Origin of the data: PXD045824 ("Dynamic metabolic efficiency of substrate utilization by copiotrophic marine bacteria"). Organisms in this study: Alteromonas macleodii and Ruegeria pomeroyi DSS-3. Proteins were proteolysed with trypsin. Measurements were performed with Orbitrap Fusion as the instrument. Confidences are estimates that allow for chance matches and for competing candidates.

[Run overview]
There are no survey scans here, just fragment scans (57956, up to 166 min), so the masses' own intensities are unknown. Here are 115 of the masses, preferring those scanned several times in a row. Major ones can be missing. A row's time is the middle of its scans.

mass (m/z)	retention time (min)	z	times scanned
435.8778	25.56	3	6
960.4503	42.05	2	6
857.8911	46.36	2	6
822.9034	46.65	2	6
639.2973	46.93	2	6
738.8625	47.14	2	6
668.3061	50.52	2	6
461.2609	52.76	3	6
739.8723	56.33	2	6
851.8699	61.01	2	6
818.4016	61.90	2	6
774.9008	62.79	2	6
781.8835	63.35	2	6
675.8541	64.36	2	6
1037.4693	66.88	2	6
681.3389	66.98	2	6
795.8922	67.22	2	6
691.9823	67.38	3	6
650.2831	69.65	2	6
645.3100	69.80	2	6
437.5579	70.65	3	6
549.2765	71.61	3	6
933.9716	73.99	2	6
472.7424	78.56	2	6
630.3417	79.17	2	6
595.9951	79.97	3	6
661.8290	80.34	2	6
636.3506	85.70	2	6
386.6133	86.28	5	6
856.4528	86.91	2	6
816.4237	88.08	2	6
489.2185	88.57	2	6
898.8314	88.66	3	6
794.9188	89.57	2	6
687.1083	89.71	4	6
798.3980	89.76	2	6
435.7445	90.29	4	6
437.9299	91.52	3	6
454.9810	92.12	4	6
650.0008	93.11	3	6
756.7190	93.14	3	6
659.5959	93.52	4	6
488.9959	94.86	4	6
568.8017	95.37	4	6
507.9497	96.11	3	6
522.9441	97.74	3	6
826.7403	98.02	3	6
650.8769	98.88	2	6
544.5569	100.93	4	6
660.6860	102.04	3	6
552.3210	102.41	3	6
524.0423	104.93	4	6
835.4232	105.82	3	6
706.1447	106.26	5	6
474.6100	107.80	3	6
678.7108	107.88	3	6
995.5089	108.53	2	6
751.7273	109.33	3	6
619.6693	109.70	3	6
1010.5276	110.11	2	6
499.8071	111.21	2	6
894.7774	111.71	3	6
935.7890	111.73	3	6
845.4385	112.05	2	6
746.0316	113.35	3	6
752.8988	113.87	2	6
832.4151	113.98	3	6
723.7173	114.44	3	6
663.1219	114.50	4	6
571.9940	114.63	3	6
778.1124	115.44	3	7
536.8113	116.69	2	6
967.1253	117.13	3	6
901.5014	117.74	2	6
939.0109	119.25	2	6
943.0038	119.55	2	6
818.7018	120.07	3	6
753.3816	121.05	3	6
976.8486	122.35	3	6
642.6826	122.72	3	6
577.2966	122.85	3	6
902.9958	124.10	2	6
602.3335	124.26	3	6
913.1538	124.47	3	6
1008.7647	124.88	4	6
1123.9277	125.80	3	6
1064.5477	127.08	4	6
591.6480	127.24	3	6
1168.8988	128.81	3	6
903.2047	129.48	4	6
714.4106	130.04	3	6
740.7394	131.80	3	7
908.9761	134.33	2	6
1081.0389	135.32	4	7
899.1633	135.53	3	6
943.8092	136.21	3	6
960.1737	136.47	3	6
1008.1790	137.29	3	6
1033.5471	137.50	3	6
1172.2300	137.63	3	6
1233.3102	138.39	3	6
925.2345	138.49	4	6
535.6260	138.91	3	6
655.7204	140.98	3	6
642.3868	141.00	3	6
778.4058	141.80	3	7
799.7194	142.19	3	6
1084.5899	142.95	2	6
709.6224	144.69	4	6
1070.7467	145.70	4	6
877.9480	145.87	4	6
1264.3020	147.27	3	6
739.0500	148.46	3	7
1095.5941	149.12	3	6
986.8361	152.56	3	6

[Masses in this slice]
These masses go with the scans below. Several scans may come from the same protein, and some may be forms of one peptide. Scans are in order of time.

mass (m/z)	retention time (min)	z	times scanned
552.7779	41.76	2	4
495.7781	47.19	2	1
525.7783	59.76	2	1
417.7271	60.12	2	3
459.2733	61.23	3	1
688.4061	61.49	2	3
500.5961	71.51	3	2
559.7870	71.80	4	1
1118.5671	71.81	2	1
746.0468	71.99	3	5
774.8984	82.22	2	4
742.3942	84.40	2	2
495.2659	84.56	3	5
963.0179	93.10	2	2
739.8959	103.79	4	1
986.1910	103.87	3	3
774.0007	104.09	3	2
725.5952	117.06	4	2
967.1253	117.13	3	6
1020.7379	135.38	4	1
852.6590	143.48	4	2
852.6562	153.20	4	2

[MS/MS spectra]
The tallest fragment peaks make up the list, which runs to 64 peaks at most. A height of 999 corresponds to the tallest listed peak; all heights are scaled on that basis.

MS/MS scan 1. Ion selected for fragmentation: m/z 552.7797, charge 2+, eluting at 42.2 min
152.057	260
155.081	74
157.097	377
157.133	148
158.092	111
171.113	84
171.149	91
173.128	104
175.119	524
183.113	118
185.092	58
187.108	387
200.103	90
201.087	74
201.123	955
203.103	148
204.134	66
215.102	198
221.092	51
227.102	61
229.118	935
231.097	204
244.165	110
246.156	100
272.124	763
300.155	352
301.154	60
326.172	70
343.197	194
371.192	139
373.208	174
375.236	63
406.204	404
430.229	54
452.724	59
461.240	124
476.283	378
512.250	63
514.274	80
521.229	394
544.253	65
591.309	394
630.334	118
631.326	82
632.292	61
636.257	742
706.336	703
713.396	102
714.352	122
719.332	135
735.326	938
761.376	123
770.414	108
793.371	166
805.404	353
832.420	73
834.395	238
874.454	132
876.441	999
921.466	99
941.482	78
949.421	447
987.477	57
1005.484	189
Peaks accounted for: 876.441: y8 | 201.123: a2 | 229.118: b2 | 706.336: y6 | 175.119: y1 | 591.309: y5 | 476.283: y4 | 805.404: y7 | 300.155: b3 | 1005.484: y9 | 158.092: y1-NH3 | 375.236: y3 | 987.477: y9-H2O
Candidate: VEAVDDTTVR (0.99)
From: Oligopeptide ABC transporter, periplasmic oligopeptide-binding protein (SPO0706, Q5LVJ5)
Apparently also in the isolation window: GVDVVDDSSGR (2+), giving 157.097: b2 | 272.124: b3 | 371.192: b4 | 406.204: y4 | 521.229: y5 | 636.257: y6 | 735.326: y7 | 834.395: y8 | 949.421: y9

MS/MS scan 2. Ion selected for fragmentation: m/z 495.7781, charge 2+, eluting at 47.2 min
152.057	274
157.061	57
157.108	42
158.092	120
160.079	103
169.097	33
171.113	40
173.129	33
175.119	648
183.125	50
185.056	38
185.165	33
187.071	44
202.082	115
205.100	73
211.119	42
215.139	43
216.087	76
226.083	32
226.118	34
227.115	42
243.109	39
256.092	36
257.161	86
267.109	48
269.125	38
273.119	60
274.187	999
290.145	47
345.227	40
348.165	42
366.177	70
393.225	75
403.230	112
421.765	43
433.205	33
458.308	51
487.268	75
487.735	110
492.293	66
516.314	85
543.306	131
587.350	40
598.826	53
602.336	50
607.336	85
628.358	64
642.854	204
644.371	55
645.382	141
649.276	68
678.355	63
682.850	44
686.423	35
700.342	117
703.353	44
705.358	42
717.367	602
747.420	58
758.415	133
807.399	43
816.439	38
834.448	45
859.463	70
Peaks accounted for: 274.187: y2 | 175.119: y1 | 717.367: b6 | 158.092: y1-NH3 | 700.342: b6-NH3 | 257.161: y2-NH3 | 487.268: p-NH3++ | 602.336: b5 | 834.448: y7 | 157.108: y1-H2O | 211.119: b2-NH3 | 816.439: b7
Candidate: RAIFNDVR (0.99)
From: Oligopeptide ABC transporter, periplasmic oligopeptide-binding protein (SPO0706, Q5LVJ5)
Apparently also in the isolation window: SNAQNERVEIAVR (3+), giving 202.082: b2 | 273.119: b3 | 345.227: y3 | 458.308: y4 | 587.350: y5 | 686.423: y6

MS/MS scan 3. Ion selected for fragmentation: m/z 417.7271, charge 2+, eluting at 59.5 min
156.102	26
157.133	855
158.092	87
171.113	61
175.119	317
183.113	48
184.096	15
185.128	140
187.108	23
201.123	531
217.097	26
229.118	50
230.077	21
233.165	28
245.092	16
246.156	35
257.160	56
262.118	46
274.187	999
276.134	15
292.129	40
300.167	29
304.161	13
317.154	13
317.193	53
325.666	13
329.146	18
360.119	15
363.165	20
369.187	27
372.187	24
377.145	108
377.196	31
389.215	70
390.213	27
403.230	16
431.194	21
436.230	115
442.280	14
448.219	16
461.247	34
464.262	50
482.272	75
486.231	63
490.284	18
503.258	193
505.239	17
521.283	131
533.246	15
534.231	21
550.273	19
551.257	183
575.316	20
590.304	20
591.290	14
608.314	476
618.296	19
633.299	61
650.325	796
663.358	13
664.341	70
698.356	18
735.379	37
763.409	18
Peaks accounted for: 274.187: y2 | 157.133: a2 | 650.325: y5 | 175.119: y1 | 503.258: y4 | 185.128: b2 | 377.145: int(FND) | 158.092: y1-NH3 | 389.215: y3 | 486.231: y4-NH3 | 633.299: y5-NH3 | 257.160: y2-NH3 | 262.118: int(FN) | 372.187: y3-NH3 | 230.077: int(ND) | 329.146: int(NDV) | 763.409: y6 | 325.666: y5++ | 317.154: y5-NH3++
Candidate: AIFNDVR (0.99)
From: Oligopeptide ABC transporter, periplasmic oligopeptide-binding protein (SPO0706, Q5LVJ5)
Apparently also in the isolation window: DLSGFAAR (2+), giving 229.118: b2 | 246.156: y2 | 317.193: y3 | 464.262: y4 | 521.283: y5 | 608.314: y6

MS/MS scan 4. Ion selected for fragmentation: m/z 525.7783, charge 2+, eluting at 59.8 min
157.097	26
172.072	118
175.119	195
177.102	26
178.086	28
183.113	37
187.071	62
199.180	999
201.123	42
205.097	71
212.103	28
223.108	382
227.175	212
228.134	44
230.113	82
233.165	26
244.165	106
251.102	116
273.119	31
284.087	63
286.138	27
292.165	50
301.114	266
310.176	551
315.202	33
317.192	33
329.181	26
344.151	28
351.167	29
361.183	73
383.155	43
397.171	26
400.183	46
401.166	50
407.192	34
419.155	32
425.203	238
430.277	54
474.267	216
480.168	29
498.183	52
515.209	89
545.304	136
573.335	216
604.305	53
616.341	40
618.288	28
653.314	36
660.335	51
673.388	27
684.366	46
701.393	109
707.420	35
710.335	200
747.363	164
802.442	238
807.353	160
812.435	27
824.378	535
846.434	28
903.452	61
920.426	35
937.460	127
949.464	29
Peaks accounted for: 199.180: a2 | 310.176: y2 | 824.378: y7 | 301.114: int(NGE) | 425.203: y3 | 227.175: b2 | 710.335: y6 | 807.353: y7-NH3 | 937.460: y8 | 172.072: int(NG) | 187.071: int(GE) | 292.165: y2-H2O | 401.166: int(GEVD) | 400.183: int(NGEV) | 228.134: int(LN) | 653.314: y5 | 407.192: y3-H2O | 286.138: int(GEV)
Candidate: LLNGEVDYK (0.99)
From: Oligopeptide ABC transporter, periplasmic oligopeptide-binding protein (SPO0706, Q5LVJ5)
Apparently also in the isolation window: SYTQVLADR (2+), giving 175.119: y1 | 251.102: b2 | 361.183: y3 | 474.267: y4 | 573.335: y5 | 701.393: y6 | 802.442: y7

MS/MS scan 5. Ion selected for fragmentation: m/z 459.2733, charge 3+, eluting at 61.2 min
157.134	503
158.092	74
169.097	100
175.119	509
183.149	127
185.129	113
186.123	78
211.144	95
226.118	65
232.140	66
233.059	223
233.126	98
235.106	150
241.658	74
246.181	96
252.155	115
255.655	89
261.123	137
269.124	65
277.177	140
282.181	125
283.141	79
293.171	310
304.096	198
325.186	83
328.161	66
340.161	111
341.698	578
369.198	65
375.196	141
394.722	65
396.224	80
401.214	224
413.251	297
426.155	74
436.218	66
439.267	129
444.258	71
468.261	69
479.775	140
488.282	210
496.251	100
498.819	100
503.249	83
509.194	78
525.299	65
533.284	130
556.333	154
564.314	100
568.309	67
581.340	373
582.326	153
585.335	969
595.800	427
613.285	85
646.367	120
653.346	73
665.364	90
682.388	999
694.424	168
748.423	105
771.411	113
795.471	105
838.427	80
Peaks accounted for: 682.388: y6 | 585.335: y5 | 341.698: y6++ | 175.119: y1 | 157.134: int(AL-CO) | 581.340: b6 | 293.171: y5++ | 413.251: b4 | 488.282: y4 | 694.424: b7 | 375.196: y3 | 183.149: int(LP-CO) | 282.181: b3-NH3 | 185.129: int(AL) | 340.161: int(GNPA) | 795.471: y7 | 169.097: int(PA) | 564.314: b6-NH3 | 211.144: int(LP) | 665.364: y6-NH3 | 255.655: b5++ | 396.224: b4-NH3 | 283.141: int(NPA) | 186.123: int(KG) | 158.092: y1-NH3 | 568.309: y5-NH3 | 269.124: int(GNP)
Candidate: IKGNPALPPLAER (0.99)
From: Oligopeptide ABC transporter, periplasmic oligopeptide-binding protein (SPO0706, Q5LVJ5)

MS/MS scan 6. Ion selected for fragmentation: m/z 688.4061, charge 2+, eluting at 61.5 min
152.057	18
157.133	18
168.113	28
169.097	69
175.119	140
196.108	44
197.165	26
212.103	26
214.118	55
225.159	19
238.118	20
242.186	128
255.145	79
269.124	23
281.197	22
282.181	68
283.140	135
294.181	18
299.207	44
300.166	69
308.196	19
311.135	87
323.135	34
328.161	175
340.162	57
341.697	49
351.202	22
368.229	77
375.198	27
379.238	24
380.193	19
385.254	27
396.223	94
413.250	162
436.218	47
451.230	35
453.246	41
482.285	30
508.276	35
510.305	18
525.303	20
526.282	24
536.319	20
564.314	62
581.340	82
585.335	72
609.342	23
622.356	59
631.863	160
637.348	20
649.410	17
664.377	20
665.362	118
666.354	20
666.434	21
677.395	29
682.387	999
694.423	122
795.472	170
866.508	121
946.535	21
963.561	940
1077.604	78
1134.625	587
Same neutral mass as scan 5, at another charge and at about the same time. Recurring here: scan 5's b6, b7, y1, y3, y5, y6, y6++ and y7.
Peaks accounted for: 682.387: y6 | 963.561: y9 | 1134.625: y11 | 795.472: y7 | 413.250: b4 | 631.863: y12++ | 175.119: y1 | 283.140: int(NPA) | 242.186: b2 | 694.423: b7 | 866.508: y8 | 665.362: y6-NH3 | 396.223: b4-NH3 | 581.340: b6 | 1077.604: y10 | 585.335: y5 | 169.097: int(PA) | 300.166: int(KGN) | 282.181: b3-NH3 | 564.314: b6-NH3 | 340.162: int(GNPA) | 341.697: y6++ | 299.207: b3 | 508.276: int(PPLAE) | 482.285: y9++ | 677.395: b7-NH3 | 385.254: a4 | 375.198: y3 | 212.103: int(NP) | 269.124: int(GNP) | 281.197: b3-H2O | 946.535: y9-NH3 | 664.377: y6-H2O | 225.159: b2-NH3 | 308.196: int(LPP) | 510.305: b5
Candidate: IKGNPALPPLAER (0.99)
From: Oligopeptide ABC transporter, periplasmic oligopeptide-binding protein (SPO0706, Q5LVJ5)

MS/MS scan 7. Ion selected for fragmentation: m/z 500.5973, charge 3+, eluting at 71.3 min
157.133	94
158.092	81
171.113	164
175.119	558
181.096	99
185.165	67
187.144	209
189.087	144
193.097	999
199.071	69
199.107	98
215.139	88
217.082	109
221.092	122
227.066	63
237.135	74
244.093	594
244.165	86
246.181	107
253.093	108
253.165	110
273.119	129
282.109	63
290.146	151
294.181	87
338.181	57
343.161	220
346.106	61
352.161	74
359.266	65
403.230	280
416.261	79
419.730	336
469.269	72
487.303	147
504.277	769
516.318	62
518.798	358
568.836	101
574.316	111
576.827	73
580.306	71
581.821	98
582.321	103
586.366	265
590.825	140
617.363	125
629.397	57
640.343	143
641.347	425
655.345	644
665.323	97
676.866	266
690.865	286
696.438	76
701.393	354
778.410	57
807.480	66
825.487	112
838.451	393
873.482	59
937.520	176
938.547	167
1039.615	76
Peaks accounted for: 189.087: a2 | 825.487: y7 | 217.082: b2 | 246.181: y2 | 568.836: y10++ | 1039.615: y9 | 696.438: y6 | 199.071: b2-H2O | 807.480: y7-H2O | 359.266: y3 | 346.106: b3-H2O
Candidate: DTM[Oxidation]PTLESHILVK (0.90)
From: Oligopeptide ABC transporter, periplasmic oligopeptide-binding protein (SPO0706, Q5LVJ5)
Apparently also in the isolation window: GYDQVVHDVAIQR (3+), giving 175.119: y1 | 221.092: b2 | 416.261: y3 | 586.366: y5 | 701.393: y6 | 838.451: y7 | 937.520: y8

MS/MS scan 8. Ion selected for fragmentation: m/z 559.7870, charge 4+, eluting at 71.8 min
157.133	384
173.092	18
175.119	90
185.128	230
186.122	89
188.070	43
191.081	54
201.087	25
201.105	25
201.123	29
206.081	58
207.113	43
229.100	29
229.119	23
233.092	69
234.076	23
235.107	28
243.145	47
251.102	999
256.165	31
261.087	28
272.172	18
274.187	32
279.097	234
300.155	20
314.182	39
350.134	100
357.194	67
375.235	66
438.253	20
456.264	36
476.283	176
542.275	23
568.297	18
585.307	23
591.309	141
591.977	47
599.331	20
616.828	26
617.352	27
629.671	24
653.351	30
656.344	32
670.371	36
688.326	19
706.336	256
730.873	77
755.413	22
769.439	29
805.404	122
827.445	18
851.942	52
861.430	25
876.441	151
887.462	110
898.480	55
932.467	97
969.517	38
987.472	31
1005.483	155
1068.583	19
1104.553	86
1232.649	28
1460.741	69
Against scan 1, the neutral mass is about 1131.57 Da heavier. The peaks in common include that scan's y1, y3, y4, y5, y6, y7, y8 and y9.
Peaks accounted for: 251.102: a2 | 157.133: int(AL-CO) | 706.336: y6 | 279.097: b2 | 185.128: int(AL) | 476.283: y4 | 1005.483: y9 | 876.441: y8 | 591.309: y5 | 805.404: y7 | 887.462: y17++ | 350.134: b3 | 175.119: y1 | 186.122: int(GK) | 1104.553: y10 | 730.873: y13++ | 1460.741: y13 | 357.194: int(KPM) | 375.235: y3 | 851.942: y16++ | 243.145: int(GGK) | 591.977: y17+++ | 207.113: int(YA-CO) | 314.182: int(AGGK) | 456.264: int(PMKV) | 656.344: int(PMKVEA) | 274.187: y2 | 256.165: int(ALA) | 653.351: y19+++ | 201.123: int(TV) | 229.100: int(PM) | 235.107: int(YA) | 1232.649: y11 | 261.087: b2-H2O | 616.828: y11++ | 201.087: int(EA) | 201.105: int(PM-CO) | 629.671: y18+++ | 585.307: int(PMKVE) | 229.119: int(VE) | 300.155: int(VEA) | 688.326: y6-H2O | 568.297: y16+++ | 173.092: int(EA-CO)
Candidate: DYALAGGKPMKVEAVDDTTVR (0.99)
From: Oligopeptide ABC transporter, periplasmic oligopeptide-binding protein (SPO0706, Q5LVJ5)

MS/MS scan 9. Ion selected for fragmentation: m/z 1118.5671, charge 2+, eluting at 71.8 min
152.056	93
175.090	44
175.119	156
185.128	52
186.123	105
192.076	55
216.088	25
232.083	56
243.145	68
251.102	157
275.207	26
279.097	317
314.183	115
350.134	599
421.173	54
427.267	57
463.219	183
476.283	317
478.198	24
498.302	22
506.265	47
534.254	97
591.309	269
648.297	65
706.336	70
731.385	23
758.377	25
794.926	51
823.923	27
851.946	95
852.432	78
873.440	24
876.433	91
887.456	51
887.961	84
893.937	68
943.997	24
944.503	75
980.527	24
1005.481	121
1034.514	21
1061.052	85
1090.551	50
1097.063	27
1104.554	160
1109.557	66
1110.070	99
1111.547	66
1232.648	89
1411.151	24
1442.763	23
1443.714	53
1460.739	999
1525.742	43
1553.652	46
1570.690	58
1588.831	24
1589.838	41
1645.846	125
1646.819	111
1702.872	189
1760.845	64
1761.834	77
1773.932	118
The same neutral mass as scan 8, in a different charge state and at about the same time. The peaks in common include that scan's y6, y8, y9, y10, y11, y13, y16++ and y17++.
Peaks accounted for: 1460.739: y13 | 350.134: b3 | 279.097: b2 | 476.283: y4 | 591.309: y5 | 1702.872: y16 | 463.219: b4 | 1104.554: y10 | 251.102: a2 | 175.119: y1 | 1005.481: y9 | 1773.932: y17 | 314.183: int(AGGK) | 186.123: int(GK) | 534.254: b5 | 851.946: y16++ | 876.433: y8 | 1232.648: y11 | 1061.052: y20++ | 887.961: y17++ isotope | 1761.834: b17 isotope | 706.336: y6 | 243.145: int(GGK) | 1109.557: p-H2O++ | 648.297: b7 | 1760.845: b17 | 1443.714: y13-NH3 | 185.128: int(AL) | 887.456: y17++ | 794.926: y14++ | 1589.838: y14 isotope | 758.377: b8-H2O | 1588.831: y14 | 873.440: b9 | 943.997: y18++
Candidate: DYALAGGKPMKVEAVDDTTVR (0.99)
From: Oligopeptide ABC transporter, periplasmic oligopeptide-binding protein (SPO0706, Q5LVJ5)

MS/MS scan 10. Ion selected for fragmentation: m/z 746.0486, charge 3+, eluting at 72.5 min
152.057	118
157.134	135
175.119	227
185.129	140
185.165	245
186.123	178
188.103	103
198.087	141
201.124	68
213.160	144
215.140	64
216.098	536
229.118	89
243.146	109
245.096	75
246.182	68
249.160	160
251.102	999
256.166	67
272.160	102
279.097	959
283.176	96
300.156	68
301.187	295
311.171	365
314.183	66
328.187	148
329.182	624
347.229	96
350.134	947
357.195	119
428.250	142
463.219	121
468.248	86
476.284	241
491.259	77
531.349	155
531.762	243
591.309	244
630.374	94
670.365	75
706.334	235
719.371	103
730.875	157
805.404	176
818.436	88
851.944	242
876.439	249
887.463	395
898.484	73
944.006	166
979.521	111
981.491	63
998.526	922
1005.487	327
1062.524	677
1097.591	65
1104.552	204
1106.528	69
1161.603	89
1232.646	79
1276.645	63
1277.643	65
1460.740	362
Same neutral mass as scan 9, in a different charge state. The peaks in common include scan 9's y8, y9, y10, y11, y13, y16++, y17++ and y18++.
Peaks accounted for: 251.102: a2 | 279.097: b2 | 350.134: b3 | 887.463: y17++ | 1460.740: y13 | 1005.487: y9 | 876.439: y8 | 591.309: y5 | 851.944: y16++ | 476.284: y4 | 706.334: y6 | 175.119: y1 | 1104.552: y10 | 186.123: int(GK) | 805.404: y7 | 944.006: y18++ | 730.875: y13++ | 428.250: int(KVEA) | 185.129: int(AL) | 157.134: int(AL-CO) | 463.219: b4 | 357.195: int(KPM) | 979.521: y19++ | 243.146: int(GGK) | 283.176: int(GKP) | 229.118: int(VE) | 1232.646: y11 | 300.156: int(VEA) | 201.124: int(TV) | 256.166: int(ALA) | 314.183: int(AGGK)
Candidate: DYALAGGKPMKVEAVDDTTVR (0.99)
From: Oligopeptide ABC transporter, periplasmic oligopeptide-binding protein (SPO0706, Q5LVJ5)

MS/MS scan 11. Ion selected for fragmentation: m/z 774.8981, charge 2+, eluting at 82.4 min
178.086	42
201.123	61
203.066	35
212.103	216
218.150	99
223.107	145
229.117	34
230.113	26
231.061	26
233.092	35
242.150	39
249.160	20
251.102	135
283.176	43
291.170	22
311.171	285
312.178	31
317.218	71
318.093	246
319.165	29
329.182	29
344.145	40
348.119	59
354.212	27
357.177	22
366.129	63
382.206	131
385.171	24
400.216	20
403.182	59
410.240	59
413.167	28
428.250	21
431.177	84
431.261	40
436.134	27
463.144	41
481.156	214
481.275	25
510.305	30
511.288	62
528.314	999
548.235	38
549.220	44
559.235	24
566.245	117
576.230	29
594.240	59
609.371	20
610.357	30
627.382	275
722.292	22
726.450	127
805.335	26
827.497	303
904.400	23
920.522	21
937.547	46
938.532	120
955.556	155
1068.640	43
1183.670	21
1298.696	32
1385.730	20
Peaks accounted for: 528.314: y5 | 827.497: y8 | 311.171: int(VPN) | 627.382: y6 | 318.093: int(SDD) | 212.103: int(PN) | 481.156: b4 | 955.556: y9 | 223.107: a2 | 251.102: b2 | 382.206: int(PNVA) | 726.450: y7 | 938.532: y9-NH3 | 566.245: a5 | 218.150: y2 | 431.177: int(SDDL) | 317.218: y3 | 366.129: b3 | 511.288: y5-NH3 | 201.123: y2-NH3 | 594.240: b5 | 348.119: b3-H2O | 410.240: int(VVPN) | 937.547: y9-H2O | 1068.640: y10 | 463.144: b4-H2O | 344.145: int(DDL) | 431.261: y4 | 242.150: int(LQ) | 233.092: b2-H2O | 203.066: int(SD) | 229.117: int(DL) | 1298.696: y12 | 610.357: y6-NH3 | 576.230: b5-H2O | 329.182: int(QTV) | 231.061: int(DD) | 805.335: b7-H2O | 230.113: int(QT) | 904.400: b8-H2O | 722.292: b6 | 357.177: int(DLQ) | 1183.670: y11 | 428.250: int(QTVV) | 1385.730: y13
Candidate: YSDDLQTVVPNVAK (0.99)
From: Oligopeptide ABC transporter, periplasmic oligopeptide-binding protein (SPO0706, Q5LVJ5)

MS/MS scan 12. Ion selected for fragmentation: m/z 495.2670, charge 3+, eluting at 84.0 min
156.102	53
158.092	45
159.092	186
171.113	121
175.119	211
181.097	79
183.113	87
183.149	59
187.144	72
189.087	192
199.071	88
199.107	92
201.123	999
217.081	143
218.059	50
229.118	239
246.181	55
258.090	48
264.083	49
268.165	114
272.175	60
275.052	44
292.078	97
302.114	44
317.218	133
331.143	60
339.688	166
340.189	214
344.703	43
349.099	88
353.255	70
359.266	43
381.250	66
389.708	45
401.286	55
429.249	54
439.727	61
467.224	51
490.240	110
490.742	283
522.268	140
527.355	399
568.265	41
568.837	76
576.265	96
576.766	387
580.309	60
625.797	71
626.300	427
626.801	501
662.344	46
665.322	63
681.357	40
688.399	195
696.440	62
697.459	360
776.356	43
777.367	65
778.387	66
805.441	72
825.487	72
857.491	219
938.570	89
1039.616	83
Relative to scan 7, this peptide measures about 15.99 Da lighter. The peaks in common include that scan's b2, y2, y3, y6, y7, y9 and y10++.
Peaks accounted for: 189.087: a2 | 217.081: b2 | 938.570: y8 | 199.071: b2-H2O | 1039.616: y9 | 568.837: y10++ | 825.487: y7 | 696.440: y6 | 246.181: y2 | 359.266: y3
Candidate: DTMPTLESHILVK (0.90)
From: Oligopeptide ABC transporter, periplasmic oligopeptide-binding protein (SPO0706, Q5LVJ5)

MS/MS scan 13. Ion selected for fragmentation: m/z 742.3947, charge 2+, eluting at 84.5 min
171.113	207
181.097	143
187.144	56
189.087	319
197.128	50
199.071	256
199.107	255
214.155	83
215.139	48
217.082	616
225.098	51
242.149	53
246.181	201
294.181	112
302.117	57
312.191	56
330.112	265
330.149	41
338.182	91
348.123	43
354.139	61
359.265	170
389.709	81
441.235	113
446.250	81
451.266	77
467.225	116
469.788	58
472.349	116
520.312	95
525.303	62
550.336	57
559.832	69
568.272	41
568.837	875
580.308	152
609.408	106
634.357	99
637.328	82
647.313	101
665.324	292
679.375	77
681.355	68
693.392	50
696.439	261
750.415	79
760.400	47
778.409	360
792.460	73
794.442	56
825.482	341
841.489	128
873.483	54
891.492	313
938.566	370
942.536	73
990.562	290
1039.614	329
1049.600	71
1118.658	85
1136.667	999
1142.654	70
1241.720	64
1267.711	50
The same neutral mass as scan 12, in a different charge state. Recurring here: scan 12's b2, y2, y3, y6, y7, y8, y9 and y10++.
Peaks accounted for: 1136.667: y10 | 568.837: y10++ | 217.082: b2 | 938.566: y8 | 825.482: y7 | 1039.614: y9 | 189.087: a2 | 665.324: int(PTLESH) | 330.112: b3-H2O | 696.439: y6 | 199.071: b2-H2O | 199.107: int(PT) | 171.113: int(PT-CO) | 246.181: y2 | 359.265: y3 | 181.097: int(PT-H2O) | 467.225: int(LESH) | 472.349: y4 | 441.235: int(PTLE) | 294.181: int(PTL-H2O) | 609.408: y5 | 634.357: y11++ | 520.312: y9++ | 338.182: int(SHI) | 1118.658: y10-H2O | 451.266: int(SHIL) | 559.832: y10-H2O++ | 354.139: int(ESH) | 469.788: y8++ | 312.191: int(PTL) | 187.144: int(TL-CO) | 225.098: int(SH) | 197.128: int(TL-H2O) | 1267.711: y11 | 215.139: int(TL) | 348.123: b3 | 330.149: int(TMP)
Candidate: DTMPTLESHILVK (0.99)
From: Oligopeptide ABC transporter, periplasmic oligopeptide-binding protein (SPO0706, Q5LVJ5)
Apparently also in the isolation window: QIVSITPGGTQIIR (2+), giving 242.149: b2 | 841.489: y8 | 942.536: y9 | 1142.654: y11 | 1241.720: y12

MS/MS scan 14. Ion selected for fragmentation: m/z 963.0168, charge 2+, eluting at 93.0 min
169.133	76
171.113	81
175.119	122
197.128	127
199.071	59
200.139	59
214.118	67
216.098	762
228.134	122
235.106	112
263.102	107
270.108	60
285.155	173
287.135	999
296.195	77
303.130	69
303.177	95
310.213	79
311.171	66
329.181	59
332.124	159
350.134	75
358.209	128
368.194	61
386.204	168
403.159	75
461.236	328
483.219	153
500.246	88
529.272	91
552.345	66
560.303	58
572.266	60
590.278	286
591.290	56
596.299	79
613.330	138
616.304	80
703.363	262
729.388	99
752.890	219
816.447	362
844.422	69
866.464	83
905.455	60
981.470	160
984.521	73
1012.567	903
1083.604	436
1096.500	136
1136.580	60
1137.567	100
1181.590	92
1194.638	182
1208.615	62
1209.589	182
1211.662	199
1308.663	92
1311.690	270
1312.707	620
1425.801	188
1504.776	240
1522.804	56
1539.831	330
Peaks accounted for: 287.135: b3 | 1012.567: y9 | 216.098: b2 | 1312.707: y12 | 1083.604: y10 | 816.447: y7 | 1539.831: y14 | 461.236: y4 | 590.278: y5 | 703.363: y6 | 1211.662: y11 | 1425.801: y13 | 1194.638: y11-NH3 | 285.155: int(AVN) | 386.204: b4 | 483.219: b5-NH3 | 613.330: b6 | 358.209: a4 | 197.128: int(PV) | 228.134: int(NL) | 500.246: b5 | 171.113: int(AV) | 310.213: int(PVL) | 596.299: b6-NH3 | 169.133: int(PV-CO) | 214.118: int(VN) | 311.171: int(NLT-H2O) | 368.194: b4-H2O | 572.266: y5-H2O | 270.108: b3-NH3 | 329.181: int(NLT) | 199.071: b2-NH3 | 200.139: int(NL-CO) | 1522.804: y14-NH3
Candidate: SQAVNLTQAPVLLEGQEK (0.99)
From: Oligopeptide ABC transporter, periplasmic oligopeptide-binding protein (SPO0706, Q5LVJ5)
Apparently also in the isolation window: DFSAPVVLDHDLSPEQR (2+), giving 175.119: y1 | 263.102: b2 | 303.177: y2 | 350.134: b3 | 529.272: y4 | 616.304: y5 | 729.388: y6 | 981.470: y8 | 1096.500: y9 | 1209.589: y10 | 1504.776: y13

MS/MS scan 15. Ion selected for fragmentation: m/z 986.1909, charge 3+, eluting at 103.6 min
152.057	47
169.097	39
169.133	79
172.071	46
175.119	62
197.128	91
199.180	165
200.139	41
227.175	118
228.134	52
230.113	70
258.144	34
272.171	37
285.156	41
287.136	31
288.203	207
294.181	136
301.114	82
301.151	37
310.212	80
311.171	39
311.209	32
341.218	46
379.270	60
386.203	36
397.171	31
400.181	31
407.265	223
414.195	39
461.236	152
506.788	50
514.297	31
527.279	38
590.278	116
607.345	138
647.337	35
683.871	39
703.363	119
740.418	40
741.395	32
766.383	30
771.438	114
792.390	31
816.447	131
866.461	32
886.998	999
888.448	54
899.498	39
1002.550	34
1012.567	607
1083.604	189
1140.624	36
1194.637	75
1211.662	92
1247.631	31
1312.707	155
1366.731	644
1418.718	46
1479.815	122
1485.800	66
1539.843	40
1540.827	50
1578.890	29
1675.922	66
Against scan 14, this peptide measures about 1031.53 Da heavier. Shared peaks include that scan's y5, y6, y7, y9, y10, y11, y12 and y14. Shifted by that mass: that scan's b2 to 1247.631 (b11 here).
Peaks accounted for: 1012.567: y9 | 1083.604: y10 | 199.180: a2 | 1312.707: y12 | 461.236: y4 | 816.447: y7 | 703.363: y6 | 227.175: b2 | 590.278: y5 | 1211.662: y11 | 301.114: int(NGE) | 310.212: int(PVL) | 1194.637: y11-NH3 | 506.788: y9++ | 341.218: b3 | 285.156: int(LNG) | 1539.843: y14 | 414.195: int(LNGE) | 527.279: b5 | 301.151: int(TQA) | 386.203: y3-H2O | 258.144: y2-H2O | 400.181: int(NGEV) | 1247.631: b11 | 287.136: int(SQA) | 766.383: b14++
Candidate: LLNGEVDYKSQAVNLTQAPVLLEGQEK (0.99)
From: Oligopeptide ABC transporter, periplasmic oligopeptide-binding protein (SPO0706, Q5LVJ5)

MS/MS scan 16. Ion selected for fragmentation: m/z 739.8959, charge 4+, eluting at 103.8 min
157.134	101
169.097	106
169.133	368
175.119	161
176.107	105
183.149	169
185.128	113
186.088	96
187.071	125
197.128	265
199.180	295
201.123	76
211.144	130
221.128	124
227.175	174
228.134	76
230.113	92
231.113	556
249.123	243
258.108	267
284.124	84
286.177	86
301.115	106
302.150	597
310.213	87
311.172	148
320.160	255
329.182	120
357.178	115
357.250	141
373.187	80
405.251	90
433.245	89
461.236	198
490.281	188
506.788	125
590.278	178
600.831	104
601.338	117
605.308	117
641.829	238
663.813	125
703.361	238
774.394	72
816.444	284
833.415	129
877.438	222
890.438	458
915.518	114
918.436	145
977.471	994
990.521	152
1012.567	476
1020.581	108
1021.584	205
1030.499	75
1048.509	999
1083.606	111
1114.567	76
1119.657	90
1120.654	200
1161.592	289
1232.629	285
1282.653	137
The same neutral mass as scan 15, in a different charge state and at about the same time. Recurring here: scan 15's b2, y4, y5, y6, y7, y9, y9++ and y10.
Peaks accounted for: 1012.567: y9 | 199.180: a2 | 816.444: y7 | 703.361: y6 | 461.236: y4 | 590.278: y5 | 227.175: b2 | 506.788: y9++ | 915.518: y8 | 1083.606: y10
Candidate: LLNGEVDYKSQAVNLTQAPVLLEGQEK (0.90)
From: Oligopeptide ABC transporter, periplasmic oligopeptide-binding protein (SPO0706, Q5LVJ5)

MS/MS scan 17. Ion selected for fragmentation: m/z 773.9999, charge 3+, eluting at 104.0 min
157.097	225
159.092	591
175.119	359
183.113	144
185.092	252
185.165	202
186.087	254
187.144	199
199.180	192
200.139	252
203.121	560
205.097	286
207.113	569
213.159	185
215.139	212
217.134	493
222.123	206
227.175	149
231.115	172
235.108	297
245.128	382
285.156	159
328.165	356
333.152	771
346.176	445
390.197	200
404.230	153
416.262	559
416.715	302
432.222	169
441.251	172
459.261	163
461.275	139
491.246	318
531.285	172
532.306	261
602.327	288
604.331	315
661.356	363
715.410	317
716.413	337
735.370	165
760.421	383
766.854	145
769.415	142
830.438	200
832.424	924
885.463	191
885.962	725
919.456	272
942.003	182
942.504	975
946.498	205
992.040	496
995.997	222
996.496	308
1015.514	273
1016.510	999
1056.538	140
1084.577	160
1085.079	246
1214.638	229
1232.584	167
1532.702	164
Peaks accounted for: 1016.510: y10 | 832.424: y8 | 159.092: imm. W | 207.113: a2 | 491.246: y5 | 604.331: y6 | 416.715: y8++ | 235.108: b2 | 919.456: y9 | 390.197: y4 | 1232.584: y12 | 735.370: y7
Candidate: AYYGNSDWMDTPSPMLTAGDK (0.90)
From: Oligopeptide ABC transporter, periplasmic oligopeptide-binding protein (SPO0706, Q5LVJ5)

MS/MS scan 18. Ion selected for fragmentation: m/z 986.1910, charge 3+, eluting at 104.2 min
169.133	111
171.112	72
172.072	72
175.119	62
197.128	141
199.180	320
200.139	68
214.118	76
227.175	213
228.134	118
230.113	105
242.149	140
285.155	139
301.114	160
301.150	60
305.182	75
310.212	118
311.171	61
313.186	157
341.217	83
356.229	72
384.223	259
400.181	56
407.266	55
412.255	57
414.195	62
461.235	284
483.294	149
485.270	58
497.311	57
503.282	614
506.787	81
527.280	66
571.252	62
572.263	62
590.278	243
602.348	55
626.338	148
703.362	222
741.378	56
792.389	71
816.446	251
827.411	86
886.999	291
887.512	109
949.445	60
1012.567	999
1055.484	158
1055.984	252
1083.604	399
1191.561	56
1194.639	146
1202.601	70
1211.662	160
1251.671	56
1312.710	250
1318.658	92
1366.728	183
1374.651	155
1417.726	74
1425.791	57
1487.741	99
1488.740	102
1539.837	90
Same precursor as scan 15. Shared peaks include that scan's y6, y7, y9, y9++, y10, y11, y12 and y14.
Peaks accounted for: 1012.567: y9 | 1083.604: y10 | 199.180: a2 | 461.235: y4 | 816.446: y7 | 1312.710: y12 | 590.278: y5 | 703.362: y6 | 227.175: b2 | 1211.662: y11 | 301.114: int(NGE) | 1194.639: y11-NH3 | 197.128: int(PV) | 285.155: int(LNG) | 228.134: int(LN) | 310.212: int(PVL) | 169.133: int(PV-CO) | 230.113: int(TQ) | 1318.658: b12 | 1539.837: y14 | 341.217: b3 | 506.787: y9++ | 214.118: int(VN) | 1417.726: b13 | 171.112: int(AV) | 172.072: int(NG) | 200.139: int(LN-CO) | 527.280: b5 | 414.195: int(LNGE) | 572.263: y5-H2O | 301.150: int(TQA) | 1425.791: y13 | 741.378: b7 | 400.181: int(NGEV)
Candidate: LLNGEVDYKSQAVNLTQAPVLLEGQEK (0.99)
From: Oligopeptide ABC transporter, periplasmic oligopeptide-binding protein (SPO0706, Q5LVJ5)

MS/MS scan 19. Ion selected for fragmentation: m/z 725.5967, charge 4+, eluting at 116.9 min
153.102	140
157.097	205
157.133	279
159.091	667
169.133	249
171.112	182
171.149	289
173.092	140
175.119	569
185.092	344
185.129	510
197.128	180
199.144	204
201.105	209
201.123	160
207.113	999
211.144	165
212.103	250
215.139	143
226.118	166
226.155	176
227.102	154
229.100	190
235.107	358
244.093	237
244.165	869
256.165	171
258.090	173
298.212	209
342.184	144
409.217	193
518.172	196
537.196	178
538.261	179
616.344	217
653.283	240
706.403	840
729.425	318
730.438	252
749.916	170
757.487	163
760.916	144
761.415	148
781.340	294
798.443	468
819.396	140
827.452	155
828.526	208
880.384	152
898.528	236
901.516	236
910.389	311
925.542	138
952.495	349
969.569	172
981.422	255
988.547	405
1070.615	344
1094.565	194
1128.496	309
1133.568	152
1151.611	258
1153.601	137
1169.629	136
Relative to scan 17, the neutral mass is about 579.38 Da heavier. The peaks in common include scan 17's b2. Shifted by that mass, divided by the ion's charge: that scan's y4 to 969.569 (y10 here), y5 to 1070.615 (y11 here), y8++ to 706.403 (y14++ here).
Peaks accounted for: 207.113: a2 | 244.165: y2 | 706.403: y14++ | 159.091: imm. W | 798.443: y16++ | 235.107: b2 | 1070.615: y11 | 244.093: int(AGD) | 898.528: y9 | 226.155: y2-H2O | 969.569: y10 | 749.916: y15++ | 342.184: int(PML)
Candidate: AYYGNSDWMDTPSPMLTAGDKLAGLPK (0.90)
From: Oligopeptide ABC transporter, periplasmic oligopeptide-binding protein (SPO0706, Q5LVJ5)

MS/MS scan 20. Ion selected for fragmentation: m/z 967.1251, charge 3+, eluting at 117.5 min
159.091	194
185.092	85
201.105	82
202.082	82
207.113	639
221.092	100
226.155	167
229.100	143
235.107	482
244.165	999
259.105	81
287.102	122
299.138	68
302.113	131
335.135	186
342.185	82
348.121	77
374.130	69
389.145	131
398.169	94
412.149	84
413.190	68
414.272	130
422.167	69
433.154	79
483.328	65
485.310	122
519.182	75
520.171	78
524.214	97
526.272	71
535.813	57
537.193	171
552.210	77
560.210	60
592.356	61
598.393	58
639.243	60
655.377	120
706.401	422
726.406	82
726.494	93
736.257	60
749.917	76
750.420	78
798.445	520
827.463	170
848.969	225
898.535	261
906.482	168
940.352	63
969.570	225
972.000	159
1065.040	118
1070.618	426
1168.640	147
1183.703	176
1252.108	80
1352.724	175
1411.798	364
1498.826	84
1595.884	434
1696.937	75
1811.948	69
Same neutral mass as scan 19, at another charge. Recurring here: scan 19's b2, y2, y9, y10, y11, y14++, y15++ and y16++.
Peaks accounted for: 244.165: y2 | 207.113: a2 | 798.445: y16++ | 235.107: b2 | 1595.884: y16 | 1070.618: y11 | 706.401: y14++ | 1411.798: y14 | 898.535: y9 | 969.570: y10 | 848.969: y17++ | 159.091: imm. W | 335.135: int(YGN) | 1183.703: y12 | 906.482: y18++ | 226.155: y2-H2O | 972.000: y19++ | 229.100: int(PM) | 389.145: int(SDW) | 302.113: int(DW) | 414.272: y4 | 485.310: y5 | 1065.040: y20++ | 221.092: int(YG) | 398.169: b3 | 185.092: int(PS) | 1498.826: y15 | 201.105: int(PM-CO) | 342.185: int(PML) | 202.082: int(NS) | 259.105: int(GNS) | 433.154: int(DWM) | 750.420: y15++ isotope | 348.121: int(MDT) | 552.210: b5-NH3 | 749.917: y15++ | 1696.937: y17 | 526.272: int(PSPML) | 1811.948: y18 | 374.130: int(GNSD) | 422.167: int(YGNS) | 940.352: b8-NH3 | 592.356: y12++ | 639.243: b6-NH3 | 598.393: y6 | 535.813: y11++
Candidate: AYYGNSDWMDTPSPMLTAGDKLAGLPK (0.99)
From: Oligopeptide ABC transporter, periplasmic oligopeptide-binding protein (SPO0706, Q5LVJ5)

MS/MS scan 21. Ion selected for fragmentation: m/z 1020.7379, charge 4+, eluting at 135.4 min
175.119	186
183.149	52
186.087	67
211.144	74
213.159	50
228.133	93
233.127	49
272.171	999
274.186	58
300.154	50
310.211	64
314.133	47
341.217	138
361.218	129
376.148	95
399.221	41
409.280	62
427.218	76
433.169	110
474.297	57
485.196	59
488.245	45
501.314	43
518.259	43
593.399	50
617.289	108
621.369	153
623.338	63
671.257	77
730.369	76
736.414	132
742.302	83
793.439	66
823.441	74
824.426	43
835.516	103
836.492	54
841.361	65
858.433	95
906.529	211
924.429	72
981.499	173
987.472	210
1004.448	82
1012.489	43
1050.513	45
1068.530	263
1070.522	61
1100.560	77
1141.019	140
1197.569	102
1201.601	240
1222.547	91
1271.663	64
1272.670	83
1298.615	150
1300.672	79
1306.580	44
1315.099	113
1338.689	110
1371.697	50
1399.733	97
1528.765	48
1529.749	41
Peaks accounted for: 1068.530: y10 | 906.529: b9 | 175.119: y1 | 981.499: y9 | 621.369: y5 | 1298.615: y12 | 1141.019: y22++ | 361.218: y3 | 1315.099: y25++ | 433.169: int(PYDG) | 1338.689: b13 | 1197.569: y11 | 376.148: int(PYD) | 228.133: int(GIG) | 1222.547: y23++ | 427.218: b4 | 211.144: b2 | 310.211: int(PLV) | 623.338: int(PSEPLV) | 409.280: int(PLVV) | 274.186: y2 | 474.297: y4 | 183.149: a2 | 314.133: int(PSE) | 1050.513: y10-H2O | 1306.580: y25-NH3++ | 399.221: a4
Candidate: LPSEPLVVAPYDGIGQYGGQFDALSNATESGTSDFLSVR + a sodium ion in place of a proton (+21.982 Da) (site open) (0.40); another sequence or form (0.60)
From: Oligopeptide ABC transporter, periplasmic oligopeptide-binding protein (SPO0706, Q5LVJ5), if the peptide is right

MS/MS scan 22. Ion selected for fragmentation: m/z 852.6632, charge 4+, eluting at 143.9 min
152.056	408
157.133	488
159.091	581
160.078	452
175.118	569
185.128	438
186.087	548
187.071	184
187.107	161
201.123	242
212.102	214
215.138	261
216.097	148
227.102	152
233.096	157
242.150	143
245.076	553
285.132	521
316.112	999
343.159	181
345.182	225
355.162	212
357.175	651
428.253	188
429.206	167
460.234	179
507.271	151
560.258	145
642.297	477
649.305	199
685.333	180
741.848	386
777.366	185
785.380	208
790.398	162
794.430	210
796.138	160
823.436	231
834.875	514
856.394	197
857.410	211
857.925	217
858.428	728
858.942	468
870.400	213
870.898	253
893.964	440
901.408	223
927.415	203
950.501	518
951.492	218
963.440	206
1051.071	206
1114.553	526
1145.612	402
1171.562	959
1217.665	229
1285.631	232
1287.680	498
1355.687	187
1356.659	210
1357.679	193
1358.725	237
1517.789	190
Peaks accounted for: 1171.562: y10 | 357.175: b9+++ | 1114.553: y9 | 285.132: b2 | 834.875: b15++ | 642.297: b18+++ | 741.848: b13++ | 870.898: b16++ isotope | 901.408: b7 | 951.492: y8 | 870.400: b16++ | 927.415: b17++ | 649.305: b11++ | 1355.687: y12 | 777.366: b14++ | 242.150: int(ALG)
Candidate: HFFGQFHPALDANADANAQALGYENGYDLIK (0.90)
From: Oligopeptide ABC transporter, periplasmic oligopeptide-binding protein (SPO0706, Q5LVJ5)

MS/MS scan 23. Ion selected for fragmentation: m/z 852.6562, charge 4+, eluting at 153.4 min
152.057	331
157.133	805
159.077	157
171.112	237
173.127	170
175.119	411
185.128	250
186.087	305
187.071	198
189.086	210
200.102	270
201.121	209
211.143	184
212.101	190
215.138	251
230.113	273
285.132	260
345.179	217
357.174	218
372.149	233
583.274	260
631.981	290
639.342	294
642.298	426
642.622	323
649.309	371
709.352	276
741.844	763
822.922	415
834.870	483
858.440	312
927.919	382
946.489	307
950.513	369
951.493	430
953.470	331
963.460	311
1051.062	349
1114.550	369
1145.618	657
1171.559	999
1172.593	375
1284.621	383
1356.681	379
Same precursor as scan 22, but 10 min later. Recurring here: scan 22's b9+++, b11++, b13++, b15++, b18+++, y8, y9 and y10.
Peaks accounted for: 1171.559: y10 | 741.844: b13++ | 834.870: b15++ | 951.493: y8 | 642.298: b18+++ | 649.309: b11++ | 1114.550: y9 | 963.460: y18++ | 285.132: b2 | 583.274: b10-NH3++ | 372.149: int(DANA) | 357.174: b9+++
Candidate: HFFGQFHPALDANADANAQALGYENGYDLIK (0.90)
From: Oligopeptide ABC transporter, periplasmic oligopeptide-binding protein (SPO0706, Q5LVJ5)

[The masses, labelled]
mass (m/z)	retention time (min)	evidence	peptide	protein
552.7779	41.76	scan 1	VEAVDDTTVR	Oligopeptide ABC transporter, periplasmic oligopeptide-binding protein (Q5LVJ5)
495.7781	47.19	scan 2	RAIFNDVR	Oligopeptide ABC transporter, periplasmic oligopeptide-binding protein (Q5LVJ5)
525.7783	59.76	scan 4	LLNGEVDYK	Oligopeptide ABC transporter, periplasmic oligopeptide-binding protein (Q5LVJ5)
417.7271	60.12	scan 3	AIFNDVR	Oligopeptide ABC transporter, periplasmic oligopeptide-binding protein (Q5LVJ5)
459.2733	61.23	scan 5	IKGNPALPPLAER	Oligopeptide ABC transporter, periplasmic oligopeptide-binding protein (Q5LVJ5)
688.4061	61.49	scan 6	IKGNPALPPLAER	Oligopeptide ABC transporter, periplasmic oligopeptide-binding protein (Q5LVJ5)
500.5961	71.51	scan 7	DTM[Oxidation]PTLESHILVK	Oligopeptide ABC transporter, periplasmic oligopeptide-binding protein (Q5LVJ5)
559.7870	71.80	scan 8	DYALAGGKPMKVEAVDDTTVR	Oligopeptide ABC transporter, periplasmic oligopeptide-binding protein (Q5LVJ5)
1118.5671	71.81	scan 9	DYALAGGKPMKVEAVDDTTVR	Oligopeptide ABC transporter, periplasmic oligopeptide-binding protein (Q5LVJ5)
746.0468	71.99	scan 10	DYALAGGKPMKVEAVDDTTVR	Oligopeptide ABC transporter, periplasmic oligopeptide-binding protein (Q5LVJ5)
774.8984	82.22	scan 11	YSDDLQTVVPNVAK	Oligopeptide ABC transporter, periplasmic oligopeptide-binding protein (Q5LVJ5)
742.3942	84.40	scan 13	DTMPTLESHILVK	Oligopeptide ABC transporter, periplasmic oligopeptide-binding protein (Q5LVJ5)
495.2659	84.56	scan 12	DTMPTLESHILVK	Oligopeptide ABC transporter, periplasmic oligopeptide-binding protein (Q5LVJ5)
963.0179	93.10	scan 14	SQAVNLTQAPVLLEGQEK	Oligopeptide ABC transporter, periplasmic oligopeptide-binding protein (Q5LVJ5)
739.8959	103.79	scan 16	LLNGEVDYKSQAVNLTQAPVLLEGQEK	Oligopeptide ABC transporter, periplasmic oligopeptide-binding protein (Q5LVJ5)
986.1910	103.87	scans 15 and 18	LLNGEVDYKSQAVNLTQAPVLLEGQEK	Oligopeptide ABC transporter, periplasmic oligopeptide-binding protein (Q5LVJ5)
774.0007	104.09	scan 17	AYYGNSDWMDTPSPMLTAGDK	Oligopeptide ABC transporter, periplasmic oligopeptide-binding protein (Q5LVJ5)
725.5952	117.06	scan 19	AYYGNSDWMDTPSPMLTAGDKLAGLPK	Oligopeptide ABC transporter, periplasmic oligopeptide-binding protein (Q5LVJ5)
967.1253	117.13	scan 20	AYYGNSDWMDTPSPMLTAGDKLAGLPK	Oligopeptide ABC transporter, periplasmic oligopeptide-binding protein (Q5LVJ5)
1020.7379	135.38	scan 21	LPSEPLVVAPYDGIGQYGGQFDALSNATESGTSDFLSVR with a sodium ion in place of a proton (+21.982 Da); the site is not settled (only a guess)	Oligopeptide ABC transporter, periplasmic oligopeptide-binding protein (Q5LVJ5), if the peptide is right
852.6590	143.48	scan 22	HFFGQFHPALDANADANAQALGYENGYDLIK	Oligopeptide ABC transporter, periplasmic oligopeptide-binding protein (Q5LVJ5)
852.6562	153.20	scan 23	HFFGQFHPALDANADANAQALGYENGYDLIK	Oligopeptide ABC transporter, periplasmic oligopeptide-binding protein (Q5LVJ5)

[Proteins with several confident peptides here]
- Scans 1, 2, 3, 4, 5, 6, 7, 8, 9, 10, 11, 12, 13, 14, 15, 16, 17, 18, 19, 20, 22 and 23: 13 peptides of Oligopeptide ABC transporter, periplasmic oligopeptide-binding protein (SPO0706, Q5LVJ5). These scans cover residues 70-82, 128-141, 192-212, 238-308, 353-379 and 407-414 of its 679 residues. Scan 21 may belong here too.